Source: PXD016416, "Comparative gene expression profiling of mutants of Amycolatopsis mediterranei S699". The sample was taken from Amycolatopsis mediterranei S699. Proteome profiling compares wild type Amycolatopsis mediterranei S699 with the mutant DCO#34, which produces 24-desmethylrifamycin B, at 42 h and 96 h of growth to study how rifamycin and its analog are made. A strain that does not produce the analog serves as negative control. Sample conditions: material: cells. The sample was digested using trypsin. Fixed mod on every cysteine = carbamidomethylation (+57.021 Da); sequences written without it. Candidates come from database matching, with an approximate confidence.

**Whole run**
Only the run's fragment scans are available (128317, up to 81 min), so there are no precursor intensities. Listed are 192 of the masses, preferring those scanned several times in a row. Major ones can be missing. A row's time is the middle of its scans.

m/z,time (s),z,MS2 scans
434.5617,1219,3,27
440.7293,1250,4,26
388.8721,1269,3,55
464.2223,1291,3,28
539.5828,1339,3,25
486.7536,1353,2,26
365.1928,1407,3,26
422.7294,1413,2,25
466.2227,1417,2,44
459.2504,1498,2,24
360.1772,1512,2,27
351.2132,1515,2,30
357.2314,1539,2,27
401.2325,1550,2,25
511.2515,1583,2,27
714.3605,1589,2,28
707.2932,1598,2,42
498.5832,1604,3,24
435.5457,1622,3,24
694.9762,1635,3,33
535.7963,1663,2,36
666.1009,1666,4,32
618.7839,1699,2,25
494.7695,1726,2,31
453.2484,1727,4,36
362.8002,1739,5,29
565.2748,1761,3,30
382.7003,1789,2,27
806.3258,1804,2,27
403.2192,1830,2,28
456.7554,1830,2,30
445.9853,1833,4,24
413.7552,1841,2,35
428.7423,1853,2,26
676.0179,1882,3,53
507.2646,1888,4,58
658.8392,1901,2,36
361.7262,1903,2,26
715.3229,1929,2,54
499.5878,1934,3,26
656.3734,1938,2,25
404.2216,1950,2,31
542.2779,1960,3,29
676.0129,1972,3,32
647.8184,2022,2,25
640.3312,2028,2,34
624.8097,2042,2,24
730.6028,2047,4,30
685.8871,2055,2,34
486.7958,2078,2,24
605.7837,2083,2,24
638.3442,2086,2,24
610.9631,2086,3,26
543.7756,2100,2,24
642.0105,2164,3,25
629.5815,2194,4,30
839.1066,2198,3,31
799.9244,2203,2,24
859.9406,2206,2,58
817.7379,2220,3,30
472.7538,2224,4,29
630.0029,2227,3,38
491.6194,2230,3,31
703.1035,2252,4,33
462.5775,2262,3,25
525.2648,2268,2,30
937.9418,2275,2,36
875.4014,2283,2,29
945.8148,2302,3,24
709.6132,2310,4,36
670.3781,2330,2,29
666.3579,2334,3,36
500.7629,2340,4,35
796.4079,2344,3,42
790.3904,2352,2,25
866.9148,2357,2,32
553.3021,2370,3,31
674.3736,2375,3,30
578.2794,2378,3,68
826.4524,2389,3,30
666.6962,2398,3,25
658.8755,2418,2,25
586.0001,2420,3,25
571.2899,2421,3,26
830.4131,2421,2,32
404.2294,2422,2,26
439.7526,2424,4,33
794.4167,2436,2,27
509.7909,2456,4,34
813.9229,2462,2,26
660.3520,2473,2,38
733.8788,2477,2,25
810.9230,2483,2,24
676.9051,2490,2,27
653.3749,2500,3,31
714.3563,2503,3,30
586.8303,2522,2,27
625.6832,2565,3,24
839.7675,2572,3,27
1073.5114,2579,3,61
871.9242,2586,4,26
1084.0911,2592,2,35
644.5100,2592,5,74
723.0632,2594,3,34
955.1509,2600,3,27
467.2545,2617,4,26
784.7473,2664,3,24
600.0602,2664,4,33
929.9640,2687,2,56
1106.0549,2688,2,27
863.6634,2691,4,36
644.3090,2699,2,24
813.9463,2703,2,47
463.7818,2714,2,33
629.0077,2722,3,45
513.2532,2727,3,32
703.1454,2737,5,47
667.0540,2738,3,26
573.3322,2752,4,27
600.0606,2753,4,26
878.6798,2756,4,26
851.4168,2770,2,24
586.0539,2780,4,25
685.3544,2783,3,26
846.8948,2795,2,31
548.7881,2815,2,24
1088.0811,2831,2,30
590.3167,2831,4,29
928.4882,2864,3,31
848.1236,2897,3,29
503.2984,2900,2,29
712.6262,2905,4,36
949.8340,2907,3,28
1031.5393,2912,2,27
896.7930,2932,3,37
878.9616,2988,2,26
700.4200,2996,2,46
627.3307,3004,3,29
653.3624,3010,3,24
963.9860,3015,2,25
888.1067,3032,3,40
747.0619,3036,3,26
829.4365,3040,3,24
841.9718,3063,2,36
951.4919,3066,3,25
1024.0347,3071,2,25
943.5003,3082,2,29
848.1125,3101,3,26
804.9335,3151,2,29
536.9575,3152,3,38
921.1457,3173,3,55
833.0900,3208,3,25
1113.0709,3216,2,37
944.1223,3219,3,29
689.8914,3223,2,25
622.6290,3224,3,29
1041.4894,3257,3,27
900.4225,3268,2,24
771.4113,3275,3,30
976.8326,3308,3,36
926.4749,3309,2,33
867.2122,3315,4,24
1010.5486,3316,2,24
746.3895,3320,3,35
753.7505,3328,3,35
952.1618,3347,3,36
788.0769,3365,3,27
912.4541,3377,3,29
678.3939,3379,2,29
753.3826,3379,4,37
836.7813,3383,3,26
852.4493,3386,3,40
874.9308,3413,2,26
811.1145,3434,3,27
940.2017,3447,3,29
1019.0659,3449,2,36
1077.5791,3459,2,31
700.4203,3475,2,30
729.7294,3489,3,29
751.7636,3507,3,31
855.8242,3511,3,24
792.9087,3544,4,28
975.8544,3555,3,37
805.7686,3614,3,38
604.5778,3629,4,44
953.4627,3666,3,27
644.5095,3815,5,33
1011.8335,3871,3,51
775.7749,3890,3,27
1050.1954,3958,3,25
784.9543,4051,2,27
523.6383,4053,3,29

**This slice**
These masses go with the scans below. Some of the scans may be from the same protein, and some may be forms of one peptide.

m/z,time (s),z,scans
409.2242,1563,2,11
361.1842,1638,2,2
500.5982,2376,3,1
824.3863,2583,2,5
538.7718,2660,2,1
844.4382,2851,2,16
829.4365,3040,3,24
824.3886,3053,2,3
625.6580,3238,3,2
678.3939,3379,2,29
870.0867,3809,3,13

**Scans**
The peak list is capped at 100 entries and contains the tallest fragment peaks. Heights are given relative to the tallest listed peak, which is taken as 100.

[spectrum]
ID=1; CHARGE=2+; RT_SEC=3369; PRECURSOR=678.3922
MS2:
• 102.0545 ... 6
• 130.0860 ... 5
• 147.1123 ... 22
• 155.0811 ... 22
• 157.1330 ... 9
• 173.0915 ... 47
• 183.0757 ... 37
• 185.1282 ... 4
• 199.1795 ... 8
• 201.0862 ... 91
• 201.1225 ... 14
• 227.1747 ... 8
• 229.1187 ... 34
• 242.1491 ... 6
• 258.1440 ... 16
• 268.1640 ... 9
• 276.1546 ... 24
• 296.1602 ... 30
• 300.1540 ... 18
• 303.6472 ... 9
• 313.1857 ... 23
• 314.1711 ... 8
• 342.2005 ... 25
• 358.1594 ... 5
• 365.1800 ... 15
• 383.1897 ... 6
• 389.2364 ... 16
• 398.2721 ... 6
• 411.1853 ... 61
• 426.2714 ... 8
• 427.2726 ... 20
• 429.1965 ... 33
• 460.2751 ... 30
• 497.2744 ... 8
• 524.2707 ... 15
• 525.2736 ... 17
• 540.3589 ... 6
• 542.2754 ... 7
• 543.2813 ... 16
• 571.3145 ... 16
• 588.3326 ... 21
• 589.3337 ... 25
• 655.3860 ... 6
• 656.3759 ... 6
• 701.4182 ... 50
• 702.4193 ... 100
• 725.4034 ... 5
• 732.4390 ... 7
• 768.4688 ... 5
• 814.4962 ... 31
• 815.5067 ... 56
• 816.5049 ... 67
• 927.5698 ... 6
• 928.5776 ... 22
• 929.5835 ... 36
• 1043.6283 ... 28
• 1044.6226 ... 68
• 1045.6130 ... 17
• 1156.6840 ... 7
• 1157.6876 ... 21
Peak identities:
- b_2, 201.0862
- b_4-H2O, 411.1853
- y_6, 701.4182
- a_2, 173.0915
- b_2-H2O, 183.0757
- int(LD), 229.1187
- b_4, 429.1965
- y_7, 814.4962
- b_3-H2O, 296.1602
- y_4, 460.2751
- int(LDL), 342.2005
- y_2, 276.1546
- int(LQA), 313.1857
- y_1, 147.1123
- y_5, 588.3326
- int(ALD), 300.1540
- y_2-H2O, 258.1440
- y_3, 389.2364
- b_5-H2O, 524.2707
- int(LD-CO), 201.1225
- int(AL-CO), 157.1330
- int(ILQA), 426.2714
- int(LI), 227.1747
- int(LI-CO), 199.1795
- b_3, 314.1711
- b_5, 542.2754
- a_1, 102.0545
- int(LQ), 242.1491
- y_1-NH3, 130.0860
- int(AL), 185.1282
Possible sequences:
* EALDLILQAIEK	very high, 99%
Protein: Enolase (eno, A0A9R0UDF2)

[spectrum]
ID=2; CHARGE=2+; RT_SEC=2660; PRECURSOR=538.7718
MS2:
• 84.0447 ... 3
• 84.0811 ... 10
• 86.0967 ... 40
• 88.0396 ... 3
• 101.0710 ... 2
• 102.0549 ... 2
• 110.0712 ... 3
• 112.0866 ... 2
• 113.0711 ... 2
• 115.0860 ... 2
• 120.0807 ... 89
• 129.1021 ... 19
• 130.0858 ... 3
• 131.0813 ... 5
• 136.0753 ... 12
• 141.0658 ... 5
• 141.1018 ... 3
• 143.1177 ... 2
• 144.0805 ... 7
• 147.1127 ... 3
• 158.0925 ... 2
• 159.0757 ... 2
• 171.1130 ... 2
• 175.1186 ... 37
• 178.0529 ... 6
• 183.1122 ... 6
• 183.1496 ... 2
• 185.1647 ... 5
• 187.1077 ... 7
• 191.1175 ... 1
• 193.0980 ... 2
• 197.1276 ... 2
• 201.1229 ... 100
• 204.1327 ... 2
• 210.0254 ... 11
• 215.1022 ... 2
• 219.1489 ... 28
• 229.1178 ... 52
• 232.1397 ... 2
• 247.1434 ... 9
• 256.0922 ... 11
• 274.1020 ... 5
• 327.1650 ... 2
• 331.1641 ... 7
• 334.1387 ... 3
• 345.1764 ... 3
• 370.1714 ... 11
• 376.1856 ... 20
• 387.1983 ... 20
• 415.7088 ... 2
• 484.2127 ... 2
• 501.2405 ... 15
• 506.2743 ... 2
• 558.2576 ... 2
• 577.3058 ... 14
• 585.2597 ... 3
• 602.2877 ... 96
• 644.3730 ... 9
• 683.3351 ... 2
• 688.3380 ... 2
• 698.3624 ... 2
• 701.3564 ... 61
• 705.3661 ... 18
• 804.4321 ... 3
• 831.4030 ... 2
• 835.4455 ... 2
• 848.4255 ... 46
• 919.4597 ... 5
Peak identities:
- a_2, 201.1229
- y_5, 602.2877
- F immonium, 120.0807
- y_6, 701.3564
- b_2, 229.1178
- y_7, 848.4255
- L/I immonium, 86.0967
- y_1, 175.1186
- int(FV-CO), 219.1489
- b_3, 376.1856
- y_3, 387.1983
- y_4, 501.2405
- y_3-NH3, 370.1714
- int(FV), 247.1434
- a_1, 88.0396
- y_5-NH3, 585.2597
- y_4-NH3, 484.2127
- y_7-H2O^2, 415.7088
- y_7-NH3, 831.4030
- R-NH3 immonium, 112.0866
- y_1-NH3, 158.0925
Possible sequences:
* DLFVTNPDR	very high, 99%
Protein: Enolase (eno, A0A9R0UDF2)

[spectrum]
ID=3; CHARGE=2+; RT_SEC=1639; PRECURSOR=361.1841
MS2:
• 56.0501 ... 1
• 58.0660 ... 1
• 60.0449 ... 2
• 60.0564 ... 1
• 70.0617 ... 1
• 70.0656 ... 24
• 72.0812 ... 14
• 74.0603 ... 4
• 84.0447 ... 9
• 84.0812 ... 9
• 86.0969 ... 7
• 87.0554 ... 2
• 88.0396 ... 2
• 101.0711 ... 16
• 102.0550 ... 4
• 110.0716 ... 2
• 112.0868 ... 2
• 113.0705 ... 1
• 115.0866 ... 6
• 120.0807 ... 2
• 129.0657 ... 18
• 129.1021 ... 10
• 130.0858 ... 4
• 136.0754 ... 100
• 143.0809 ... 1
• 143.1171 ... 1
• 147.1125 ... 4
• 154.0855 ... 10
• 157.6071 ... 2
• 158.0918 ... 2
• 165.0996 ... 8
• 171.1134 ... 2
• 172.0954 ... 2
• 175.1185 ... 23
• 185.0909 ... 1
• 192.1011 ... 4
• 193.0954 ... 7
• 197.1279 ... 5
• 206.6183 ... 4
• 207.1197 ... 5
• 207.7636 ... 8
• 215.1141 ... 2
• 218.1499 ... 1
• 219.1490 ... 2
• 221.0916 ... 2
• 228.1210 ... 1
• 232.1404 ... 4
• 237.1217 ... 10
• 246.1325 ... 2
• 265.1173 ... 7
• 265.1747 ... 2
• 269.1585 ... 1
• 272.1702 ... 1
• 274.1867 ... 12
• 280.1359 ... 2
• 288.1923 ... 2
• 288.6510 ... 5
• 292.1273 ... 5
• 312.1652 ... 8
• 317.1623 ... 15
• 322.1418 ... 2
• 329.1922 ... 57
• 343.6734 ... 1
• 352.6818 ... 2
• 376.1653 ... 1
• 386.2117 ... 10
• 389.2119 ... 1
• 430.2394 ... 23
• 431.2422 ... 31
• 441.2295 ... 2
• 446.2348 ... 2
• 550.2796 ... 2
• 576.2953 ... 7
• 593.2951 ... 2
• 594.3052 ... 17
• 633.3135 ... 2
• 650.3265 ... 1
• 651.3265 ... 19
Peak identities:
- Y immonium, 136.0754
- y_3, 329.1922
- P immonium, 70.0656
- y_4, 430.2394
- y_1, 175.1185
- b_2, 129.0657
- a_2, 101.0711
- int(YT-CO), 237.1217
- y_3-NH3, 312.1652
- int(GY-CO), 193.0954
- int(YT), 265.1173
- b_3, 292.1273
- T immonium, 74.0603
- y_4-H2O^2, 206.6183
- y_2, 232.1404
- int(GY), 221.0916
- int(GYT), 322.1418
- y_5, 593.2951
- R-NH3 immonium, 112.0868
- y_1-NH3, 158.0918
- y_2-NH3, 215.1141
- y_6, 650.3265
Possible sequences:
* AGYTPGR	very high, 99%
Protein: Enolase (eno, A0A9R0UDF2)

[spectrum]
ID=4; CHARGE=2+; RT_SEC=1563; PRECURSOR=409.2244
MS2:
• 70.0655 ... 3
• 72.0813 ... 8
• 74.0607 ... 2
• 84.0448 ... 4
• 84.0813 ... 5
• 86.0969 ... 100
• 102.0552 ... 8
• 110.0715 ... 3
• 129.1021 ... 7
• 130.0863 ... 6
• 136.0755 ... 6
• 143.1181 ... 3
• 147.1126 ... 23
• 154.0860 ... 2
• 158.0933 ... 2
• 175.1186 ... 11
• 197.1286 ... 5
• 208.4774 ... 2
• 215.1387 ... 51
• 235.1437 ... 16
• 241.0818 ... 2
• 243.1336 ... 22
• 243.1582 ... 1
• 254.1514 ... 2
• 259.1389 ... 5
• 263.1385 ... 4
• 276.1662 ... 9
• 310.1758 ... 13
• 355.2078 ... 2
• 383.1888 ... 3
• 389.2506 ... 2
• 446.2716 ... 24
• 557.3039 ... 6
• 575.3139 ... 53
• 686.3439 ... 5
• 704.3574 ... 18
Peak identities:
- L/I immonium, 86.0969
- y_5, 575.3139
- a_2, 215.1387
- y_4, 446.2716
- b_2, 243.1336
- y_6, 704.3574
- y_1, 175.1186
- y_2, 276.1662
- E immonium, 102.0552
- y_5-H2O, 557.3039
- y_2-NH3, 259.1389
- y_6-H2O, 686.3439
- E-H2O immonium, 84.0448
- T immonium, 74.0607
- y_1-NH3, 158.0933
- y_3, 389.2506
Possible sequences:
* LEEGITR	very high, 99%
Protein: Enolase (eno, A0A9R0UDF2)

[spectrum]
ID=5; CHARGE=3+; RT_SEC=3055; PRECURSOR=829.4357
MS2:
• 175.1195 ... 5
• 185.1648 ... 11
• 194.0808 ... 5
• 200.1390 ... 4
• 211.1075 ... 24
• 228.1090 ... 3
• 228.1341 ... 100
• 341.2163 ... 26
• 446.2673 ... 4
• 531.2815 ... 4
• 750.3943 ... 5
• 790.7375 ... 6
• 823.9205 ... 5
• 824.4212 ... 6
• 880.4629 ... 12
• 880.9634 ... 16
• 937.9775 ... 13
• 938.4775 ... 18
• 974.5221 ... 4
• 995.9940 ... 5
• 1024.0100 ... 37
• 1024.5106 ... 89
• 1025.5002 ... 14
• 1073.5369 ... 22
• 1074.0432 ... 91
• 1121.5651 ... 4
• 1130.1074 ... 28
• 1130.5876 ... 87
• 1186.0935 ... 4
Peak identities:
- b_2, 228.1341
- y_18^2 iso1, 1024.5106
- y_18^2, 1024.0100
- b_3, 341.2163
- b_2-NH3, 211.1075
- y_19^2, 1073.5369
- y_16^2 iso1, 938.4775
- y_15^2 iso1, 880.9634
- y_16^2, 937.9775
- y_15^2, 880.4629
- y_14^2 iso1, 824.4212
- y_14^2, 823.9205
- y_13^2, 750.3943
- y_1, 175.1195
- a_2, 200.1390
- y_20-NH3^2, 1121.5651
- y_4, 446.2673
Possible sequences:
* VQIVGDDLFVTNPDRLEEGITR	high, 90%
Protein: Enolase (eno, A0A9R0UDF2)

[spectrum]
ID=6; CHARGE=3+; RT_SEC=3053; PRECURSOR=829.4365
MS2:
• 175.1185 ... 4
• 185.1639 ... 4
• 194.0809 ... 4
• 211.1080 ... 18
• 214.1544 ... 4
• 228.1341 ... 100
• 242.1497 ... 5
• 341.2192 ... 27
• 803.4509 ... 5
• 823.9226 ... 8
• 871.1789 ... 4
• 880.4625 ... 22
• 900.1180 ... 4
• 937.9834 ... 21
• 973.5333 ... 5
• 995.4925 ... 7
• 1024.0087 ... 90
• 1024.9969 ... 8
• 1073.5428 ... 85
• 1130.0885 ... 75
Same precursor as scan 5 and at about the same time. Shared peaks include that scan's b_2, b_3, y_1, y_14^2, y_15^2, y_16^2, y_18^2 and y_19^2.
Peak identities:
- b_2, 228.1341
- y_18^2, 1024.0087
- y_19^2, 1073.5428
- y_20^2, 1130.0885
- b_3, 341.2192
- y_15^2, 880.4625
- y_16^2, 937.9834
- b_2-NH3, 211.1080
- y_14^2, 823.9226
- y_17^2, 995.4925
- int(QI), 242.1497
- y_8, 973.5333
- y_1, 175.1185
- int(QI-CO), 214.1544
Possible sequences:
* VQIVGDDLFVTNPDRLEEGITR	high, 90%
Protein: Enolase (eno, A0A9R0UDF2)

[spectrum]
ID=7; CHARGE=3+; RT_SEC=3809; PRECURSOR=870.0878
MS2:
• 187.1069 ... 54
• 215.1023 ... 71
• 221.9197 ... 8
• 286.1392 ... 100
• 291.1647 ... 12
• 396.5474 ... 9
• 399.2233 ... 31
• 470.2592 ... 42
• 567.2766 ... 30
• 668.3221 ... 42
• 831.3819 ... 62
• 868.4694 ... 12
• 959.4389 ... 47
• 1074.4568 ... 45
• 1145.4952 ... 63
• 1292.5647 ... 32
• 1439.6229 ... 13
Peak identities:
- b_3, 286.1392
- b_2, 215.1023
- y_11, 1145.4952
- y_7, 831.3819
- a_2, 187.1069
- y_9, 959.4389
- y_10, 1074.4568
- b_5, 470.2592
- y_6, 668.3221
- y_12, 1292.5647
- b_4, 399.2233
- y_5, 567.2766
- y_13, 1439.6229
- b_9, 868.4694
- y_3, 291.1647
Possible sequences:
* DVALALDVAATEFFADGAYTFEGSK	very high, 99%
Protein: Enolase (eno, A0A9R0UDF2)

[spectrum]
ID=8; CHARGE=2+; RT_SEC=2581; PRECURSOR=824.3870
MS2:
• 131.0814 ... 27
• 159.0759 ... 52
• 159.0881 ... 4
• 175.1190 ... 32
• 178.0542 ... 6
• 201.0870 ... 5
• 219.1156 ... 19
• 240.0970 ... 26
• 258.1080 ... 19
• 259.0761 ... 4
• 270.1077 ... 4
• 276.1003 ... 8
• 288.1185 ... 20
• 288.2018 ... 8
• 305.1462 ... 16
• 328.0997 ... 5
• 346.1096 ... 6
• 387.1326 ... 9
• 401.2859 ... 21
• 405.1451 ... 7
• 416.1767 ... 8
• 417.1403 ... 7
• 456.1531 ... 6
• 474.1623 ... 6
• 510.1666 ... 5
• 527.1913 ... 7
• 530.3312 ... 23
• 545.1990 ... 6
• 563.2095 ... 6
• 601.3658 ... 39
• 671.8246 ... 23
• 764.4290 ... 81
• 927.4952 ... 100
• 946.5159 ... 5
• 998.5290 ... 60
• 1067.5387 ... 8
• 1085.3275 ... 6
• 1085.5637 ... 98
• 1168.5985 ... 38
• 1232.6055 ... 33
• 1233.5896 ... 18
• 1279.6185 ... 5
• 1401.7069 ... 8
Peak identities:
- y_7, 927.4952
- y_9, 1085.5637
- y_6, 764.4290
- y_8, 998.5290
- b_2, 159.0759
- y_5, 601.3658
- y_10-CH4SO, 1168.5985
- y_10, 1232.6055
- y_1, 175.1190
- a_2, 131.0814
- int(EQ-H2O), 240.0970
- y_11-H2O^2, 671.8246
- y_4, 530.3312
- y_3, 401.2859
- b_3, 288.1185
- int(EQ), 258.1080
- int(EQM(ox)-H2O), 387.1326
- y_2, 288.2018
- int(QM(ox)), 276.1003
- b_4, 416.1767
- y_9-H2O, 1067.5387
- int(EQM(ox)), 405.1451
- b_5, 563.2095
- b_5-H2O, 545.1990
- int(AE), 201.0870
- b_3-H2O, 270.1077
Possible sequences:
* SAEQM(ox)SAYYAELIR	very high, 99%
Protein: Enolase (eno, A0A9R0UDF2)

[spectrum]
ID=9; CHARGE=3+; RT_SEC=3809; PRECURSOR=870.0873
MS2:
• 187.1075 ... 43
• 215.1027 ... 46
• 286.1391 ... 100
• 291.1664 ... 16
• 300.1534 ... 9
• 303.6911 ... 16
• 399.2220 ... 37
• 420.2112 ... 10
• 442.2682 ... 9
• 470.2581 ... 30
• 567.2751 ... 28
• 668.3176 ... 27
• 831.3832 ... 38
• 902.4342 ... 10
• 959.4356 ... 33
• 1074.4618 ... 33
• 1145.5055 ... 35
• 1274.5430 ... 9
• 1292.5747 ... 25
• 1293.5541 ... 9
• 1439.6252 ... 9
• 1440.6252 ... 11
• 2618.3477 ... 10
Same precursor as scan 7 and at about the same time. Shared peaks include scan 7's y_5, y_6, y_7, y_9, y_10, y_11, y_12 and y_13.
Peak identities:
- b_3, 286.1391
- b_2, 215.1027
- a_2, 187.1075
- y_7, 831.3832
- b_4, 399.2220
- y_11, 1145.5055
- y_9, 959.4356
- y_10, 1074.4618
- b_5, 470.2581
- y_5, 567.2751
- y_6, 668.3176
- y_12, 1292.5747
- y_3, 291.1664
- y_13 iso1, 1440.6252
- y_8, 902.4342
- y_4, 420.2112
- int(ALD), 300.1534
- y_13, 1439.6252
Possible sequences:
* DVALALDVAATEFFADGAYTFEGSK	very high, 99%
Protein: Enolase (eno, A0A9R0UDF2)

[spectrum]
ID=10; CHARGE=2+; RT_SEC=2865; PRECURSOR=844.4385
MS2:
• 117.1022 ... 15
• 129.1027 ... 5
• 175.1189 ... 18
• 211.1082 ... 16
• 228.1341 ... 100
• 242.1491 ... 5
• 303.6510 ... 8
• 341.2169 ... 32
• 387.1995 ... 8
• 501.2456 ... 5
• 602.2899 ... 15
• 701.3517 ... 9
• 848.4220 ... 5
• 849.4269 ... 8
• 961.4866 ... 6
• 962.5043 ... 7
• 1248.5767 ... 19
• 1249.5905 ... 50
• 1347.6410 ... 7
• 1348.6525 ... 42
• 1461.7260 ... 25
Compared with scan 2, this peptide measures about 611.33 Da heavier. Recurring here: that scan's y_1, y_3, y_4, y_5, y_6 and y_7.
Peak identities:
- b_2, 228.1341
- b_3, 341.2169
- y_11, 1248.5767
- y_1, 175.1189
- b_2-NH3, 211.1082
- y_5, 602.2899
- y_6, 701.3517
- y_3, 387.1995
- y_12, 1347.6410
- int(QI), 242.1491
- y_7, 848.4220
- y_4, 501.2456
Possible sequences:
* VQIVGDDLFVTNPDR	very high, 99%
Protein: Enolase (eno, A0A9R0UDF2)

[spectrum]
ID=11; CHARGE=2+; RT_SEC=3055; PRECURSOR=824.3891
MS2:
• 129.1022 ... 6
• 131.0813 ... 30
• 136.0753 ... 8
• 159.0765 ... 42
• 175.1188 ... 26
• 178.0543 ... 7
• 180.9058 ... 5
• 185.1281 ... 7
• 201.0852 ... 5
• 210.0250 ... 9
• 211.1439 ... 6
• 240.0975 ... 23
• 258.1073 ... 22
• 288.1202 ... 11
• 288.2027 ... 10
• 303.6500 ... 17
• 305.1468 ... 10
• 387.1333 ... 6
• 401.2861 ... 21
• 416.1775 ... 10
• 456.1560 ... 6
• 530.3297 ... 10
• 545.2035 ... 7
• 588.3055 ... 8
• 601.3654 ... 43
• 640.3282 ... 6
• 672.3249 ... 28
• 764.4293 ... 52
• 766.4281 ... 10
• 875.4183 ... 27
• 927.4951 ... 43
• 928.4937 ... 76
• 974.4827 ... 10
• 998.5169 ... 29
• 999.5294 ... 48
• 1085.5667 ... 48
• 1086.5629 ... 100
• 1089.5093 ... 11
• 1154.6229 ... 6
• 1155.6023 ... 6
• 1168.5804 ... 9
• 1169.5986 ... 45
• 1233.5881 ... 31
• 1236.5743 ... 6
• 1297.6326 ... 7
Same precursor as scan 8, but 8 min later. Shared peaks include scan 8's y_1, y_2, y_3, y_4, y_5, y_6, y_7 and y_9.
Peak identities:
- y_6, 764.4293
- y_9, 1085.5667
- y_7, 927.4951
- y_5, 601.3654
- b_2, 159.0765
- a_2, 131.0813
- y_11-NH3^2, 672.3249
- y_1, 175.1188
- int(EQ-H2O), 240.0975
- int(EQ), 258.1073
- y_3, 401.2861
- b_3, 288.1202
- y_2, 288.2027
- b_4, 416.1775
- y_4, 530.3297
- Y immonium, 136.0753
- b_5-H2O, 545.2035
- int(AE), 201.0852
Possible sequences:
* SAEQM(ox)SAYYAELIR	very high, 99%
Protein: Enolase (eno, A0A9R0UDF2)

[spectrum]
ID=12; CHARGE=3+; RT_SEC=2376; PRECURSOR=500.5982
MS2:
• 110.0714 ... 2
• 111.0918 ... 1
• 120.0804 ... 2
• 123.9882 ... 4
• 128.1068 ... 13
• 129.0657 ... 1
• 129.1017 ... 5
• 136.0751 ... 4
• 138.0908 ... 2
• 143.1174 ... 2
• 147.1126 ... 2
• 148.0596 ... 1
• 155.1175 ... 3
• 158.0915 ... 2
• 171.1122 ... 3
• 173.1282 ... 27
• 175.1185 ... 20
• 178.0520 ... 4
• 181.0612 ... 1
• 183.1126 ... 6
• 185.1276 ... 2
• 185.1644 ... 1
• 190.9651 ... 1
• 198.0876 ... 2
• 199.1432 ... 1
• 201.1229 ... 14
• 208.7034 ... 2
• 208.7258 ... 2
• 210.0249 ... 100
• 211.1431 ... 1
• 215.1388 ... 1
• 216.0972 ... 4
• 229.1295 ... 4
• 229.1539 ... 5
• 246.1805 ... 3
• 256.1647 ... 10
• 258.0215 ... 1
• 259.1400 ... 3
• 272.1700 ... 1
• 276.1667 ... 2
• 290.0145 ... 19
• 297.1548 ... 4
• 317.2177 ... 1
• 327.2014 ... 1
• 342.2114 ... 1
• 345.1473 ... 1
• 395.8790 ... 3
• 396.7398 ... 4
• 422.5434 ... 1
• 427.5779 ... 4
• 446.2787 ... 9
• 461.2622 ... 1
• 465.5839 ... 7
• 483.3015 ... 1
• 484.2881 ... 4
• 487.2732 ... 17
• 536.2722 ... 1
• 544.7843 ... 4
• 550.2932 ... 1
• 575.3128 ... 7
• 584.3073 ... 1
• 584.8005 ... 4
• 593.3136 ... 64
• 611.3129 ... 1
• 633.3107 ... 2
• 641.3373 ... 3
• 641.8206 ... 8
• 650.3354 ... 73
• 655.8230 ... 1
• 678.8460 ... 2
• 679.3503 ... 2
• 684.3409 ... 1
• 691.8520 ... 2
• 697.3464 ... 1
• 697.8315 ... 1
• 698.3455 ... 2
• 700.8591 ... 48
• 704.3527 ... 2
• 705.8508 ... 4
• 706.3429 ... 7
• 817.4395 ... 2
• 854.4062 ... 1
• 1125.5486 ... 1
Compared with scan 4, this peptide measures about 682.34 Da heavier. Shared peaks include scan 4's y_1, y_2, y_5 and y_6.
Peak identities:
- y_11^2, 650.3354
- y_10^2, 593.3136
- y_12^2, 700.8591
- a_2, 173.1282
- y_1, 175.1185
- y_8^2, 487.2732
- b_2, 201.1229
- y_11-NH3^2, 641.8206
- y_5, 575.3128
- b_2-H2O, 183.1126
- y_10-NH3^2, 584.8005
- b_3-H2O, 297.1548
- y_9^2, 544.7843
- int(TN), 216.0972
- y_2-NH3, 259.1400
- int(GI), 171.1122
- y_10^3, 395.8790
- y_2, 276.1667
- y_12-H2O^2, 691.8520
- y_1-NH3, 158.0915
- y_7, 817.4395
- int(GI-CO), 143.1174
- y_6, 704.3527
- int(TN-H2O), 198.0876
- int(IT), 215.1388
- y_10-H2O^2, 584.3073
- int(PDRLE), 611.3129
- y_9-NH3^2, 536.2722
Possible sequences:
* VTNPDRLEEGITR	very high, 99%
Protein: Enolase (eno, A0A9R0UDF2)

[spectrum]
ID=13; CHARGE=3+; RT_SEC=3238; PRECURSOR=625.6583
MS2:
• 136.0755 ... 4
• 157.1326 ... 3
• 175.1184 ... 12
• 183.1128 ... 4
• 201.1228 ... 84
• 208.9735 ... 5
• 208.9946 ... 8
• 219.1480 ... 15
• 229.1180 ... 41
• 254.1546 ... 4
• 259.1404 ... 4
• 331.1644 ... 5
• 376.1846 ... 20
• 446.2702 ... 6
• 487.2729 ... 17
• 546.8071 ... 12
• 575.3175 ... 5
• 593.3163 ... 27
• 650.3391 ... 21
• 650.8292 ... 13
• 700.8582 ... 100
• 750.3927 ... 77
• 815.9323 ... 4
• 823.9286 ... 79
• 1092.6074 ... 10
Against scan 12, this peptide measures about 375.18 Da heavier. Recurring here: that scan's y_1, y_5, y_8^2, y_10^2, y_11^2 and y_12^2.
Peak identities:
- y_12^2, 700.8582
- a_2, 201.1228
- y_14^2, 823.9286
- y_13^2, 750.3927
- b_2, 229.1180
- y_10^2, 593.3163
- y_11^2, 650.3391
- b_3, 376.1846
- y_8^2, 487.2729
- b_11^2, 650.8292
- y_1, 175.1184
- y_4, 446.2702
- y_5, 575.3175
- y_2-NH3, 259.1404
Possible sequences:
* DLFVTNPDRLEEGITR	very high, 99%
Protein: Enolase (eno, A0A9R0UDF2)

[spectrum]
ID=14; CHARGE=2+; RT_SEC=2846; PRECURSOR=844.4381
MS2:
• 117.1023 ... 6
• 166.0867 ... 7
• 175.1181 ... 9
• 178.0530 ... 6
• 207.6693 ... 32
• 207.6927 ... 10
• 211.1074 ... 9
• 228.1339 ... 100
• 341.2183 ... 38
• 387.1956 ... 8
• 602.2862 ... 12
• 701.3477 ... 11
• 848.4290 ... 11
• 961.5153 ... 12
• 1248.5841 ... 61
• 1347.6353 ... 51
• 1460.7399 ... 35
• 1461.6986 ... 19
Same precursor as scan 10 and at about the same time. Shared peaks include scan 10's b_3, y_1, y_3, y_5, y_6, y_7, y_11 and y_12.
Peak identities:
- b_2, 228.1339
- y_11, 1248.5841
- y_12, 1347.6353
- b_3, 341.2183
- y_13, 1460.7399
- y_8, 961.5153
- y_5, 602.2862
- y_7, 848.4290
- y_6, 701.3477
- y_1, 175.1181
- b_2-NH3, 211.1074
- y_3, 387.1956
Possible sequences:
* VQIVGDDLFVTNPDR	very high, 99%
Protein: Enolase (eno, A0A9R0UDF2)

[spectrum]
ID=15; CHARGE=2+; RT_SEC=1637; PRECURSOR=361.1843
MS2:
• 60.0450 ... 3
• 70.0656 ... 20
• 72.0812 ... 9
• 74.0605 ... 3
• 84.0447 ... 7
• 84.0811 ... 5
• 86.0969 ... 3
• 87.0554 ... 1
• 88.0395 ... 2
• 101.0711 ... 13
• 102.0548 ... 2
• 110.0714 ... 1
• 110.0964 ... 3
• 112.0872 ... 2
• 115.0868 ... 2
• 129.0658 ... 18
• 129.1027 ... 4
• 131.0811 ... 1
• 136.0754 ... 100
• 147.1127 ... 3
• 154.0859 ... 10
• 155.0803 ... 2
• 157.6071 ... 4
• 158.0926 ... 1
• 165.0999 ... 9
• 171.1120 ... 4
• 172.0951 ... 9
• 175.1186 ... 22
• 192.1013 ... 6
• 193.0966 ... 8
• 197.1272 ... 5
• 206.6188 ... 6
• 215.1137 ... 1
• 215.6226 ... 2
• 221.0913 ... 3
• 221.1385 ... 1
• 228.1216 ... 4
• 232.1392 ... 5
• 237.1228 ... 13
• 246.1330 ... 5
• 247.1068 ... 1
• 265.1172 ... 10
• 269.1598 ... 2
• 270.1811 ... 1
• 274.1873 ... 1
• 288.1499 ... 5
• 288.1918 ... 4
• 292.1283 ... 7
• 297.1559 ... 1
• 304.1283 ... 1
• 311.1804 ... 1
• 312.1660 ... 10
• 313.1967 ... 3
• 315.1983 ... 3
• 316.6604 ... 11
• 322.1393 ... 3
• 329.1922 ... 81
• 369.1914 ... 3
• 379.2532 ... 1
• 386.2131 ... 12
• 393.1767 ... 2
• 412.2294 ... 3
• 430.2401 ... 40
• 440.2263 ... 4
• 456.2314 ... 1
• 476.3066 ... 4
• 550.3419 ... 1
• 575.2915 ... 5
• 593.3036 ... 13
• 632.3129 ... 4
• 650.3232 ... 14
The same precursor as scan 3 and at about the same time. Recurring here: that scan's b_2, b_3, y_1, y_2, y_3, y_4, y_5 and y_6.
Peak identities:
- Y immonium, 136.0754
- y_3, 329.1922
- y_4, 430.2401
- y_1, 175.1186
- P immonium, 70.0656
- b_2, 129.0658
- y_6, 650.3232
- y_5, 593.3036
- a_2, 101.0711
- int(YT-CO), 237.1228
- y_6-H2O^2, 316.6604
- y_3-NH3, 312.1660
- int(YT), 265.1172
- int(GY-CO), 193.0966
- b_3, 292.1283
- y_4-H2O^2, 206.6188
- y_2, 232.1392
- y_5-H2O, 575.2915
- y_5-H2O^2, 288.1499
- y_6-H2O, 632.3129
- int(GYT), 322.1393
- T immonium, 74.0605
- y_4-H2O, 412.2294
- int(GY), 221.0913
- R-NH3 immonium, 112.0872
- b_4, 393.1767
- y_4^2, 215.6226
- int(PG), 155.0803
- y_2-NH3, 215.1137
- int(YT-H2O), 247.1068
- y_1-NH3, 158.0926
- int(GYT-H2O), 304.1283
- y_3-H2O, 311.1804
- y_5^2, 297.1559
Possible sequences:
* AGYTPGR	very high, 99%
Protein: Enolase (eno, A0A9R0UDF2)

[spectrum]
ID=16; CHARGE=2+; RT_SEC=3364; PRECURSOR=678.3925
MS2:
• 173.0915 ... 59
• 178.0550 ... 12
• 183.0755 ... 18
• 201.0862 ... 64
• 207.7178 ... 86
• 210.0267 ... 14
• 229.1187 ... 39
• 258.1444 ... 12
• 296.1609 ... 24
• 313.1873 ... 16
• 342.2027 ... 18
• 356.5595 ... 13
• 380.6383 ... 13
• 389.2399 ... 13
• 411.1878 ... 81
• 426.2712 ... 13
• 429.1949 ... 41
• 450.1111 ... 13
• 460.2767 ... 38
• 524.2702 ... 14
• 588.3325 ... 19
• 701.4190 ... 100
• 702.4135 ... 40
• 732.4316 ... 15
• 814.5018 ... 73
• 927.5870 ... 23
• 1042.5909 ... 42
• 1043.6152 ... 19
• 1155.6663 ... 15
Same precursor as scan 1 and at about the same time. Recurring here: that scan's b_2, b_4, y_3, y_4, y_5, y_6 and y_7.
Peak identities:
- y_6, 701.4190
- b_4-H2O, 411.1878
- y_7, 814.5018
- b_2, 201.0862
- a_2, 173.0915
- b_4, 429.1949
- int(LD), 229.1187
- y_4, 460.2767
- b_3-H2O, 296.1609
- y_8, 927.5870
- y_5, 588.3325
- y_6-H2O^2, 342.2027
- b_2-H2O, 183.0755
- int(LQA), 313.1873
- b_5-H2O, 524.2702
- y_3, 389.2399
- int(ILQA), 426.2712
- y_2-H2O, 258.1444
Possible sequences:
* EALDLILQAIEK	very high, 99%
Protein: Enolase (eno, A0A9R0UDF2)

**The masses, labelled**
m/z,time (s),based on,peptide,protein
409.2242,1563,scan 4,LEEGITR,eno
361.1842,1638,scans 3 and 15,AGYTPGR,eno
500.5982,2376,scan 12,VTNPDRLEEGITR,eno
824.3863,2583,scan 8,SAEQM(ox)SAYYAELIR,eno
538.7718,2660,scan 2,DLFVTNPDR,eno
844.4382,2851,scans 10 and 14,VQIVGDDLFVTNPDR,eno
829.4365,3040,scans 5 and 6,VQIVGDDLFVTNPDRLEEGITR,eno
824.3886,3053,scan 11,SAEQM(ox)SAYYAELIR,eno
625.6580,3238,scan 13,DLFVTNPDRLEEGITR,eno
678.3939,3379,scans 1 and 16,EALDLILQAIEK,eno
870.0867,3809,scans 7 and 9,DVALALDVAATEFFADGAYTFEGSK,eno

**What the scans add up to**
- Scans 1, 2, 3, 4, 5, 6, 7, 8, 9, 10, 11, 12, 13, 14, 15 and 16: 10 peptides of Enolase (eno, A0A9R0UDF2). These scans cover residues 217-260, 262-275 and 305-326 of its 428 residues.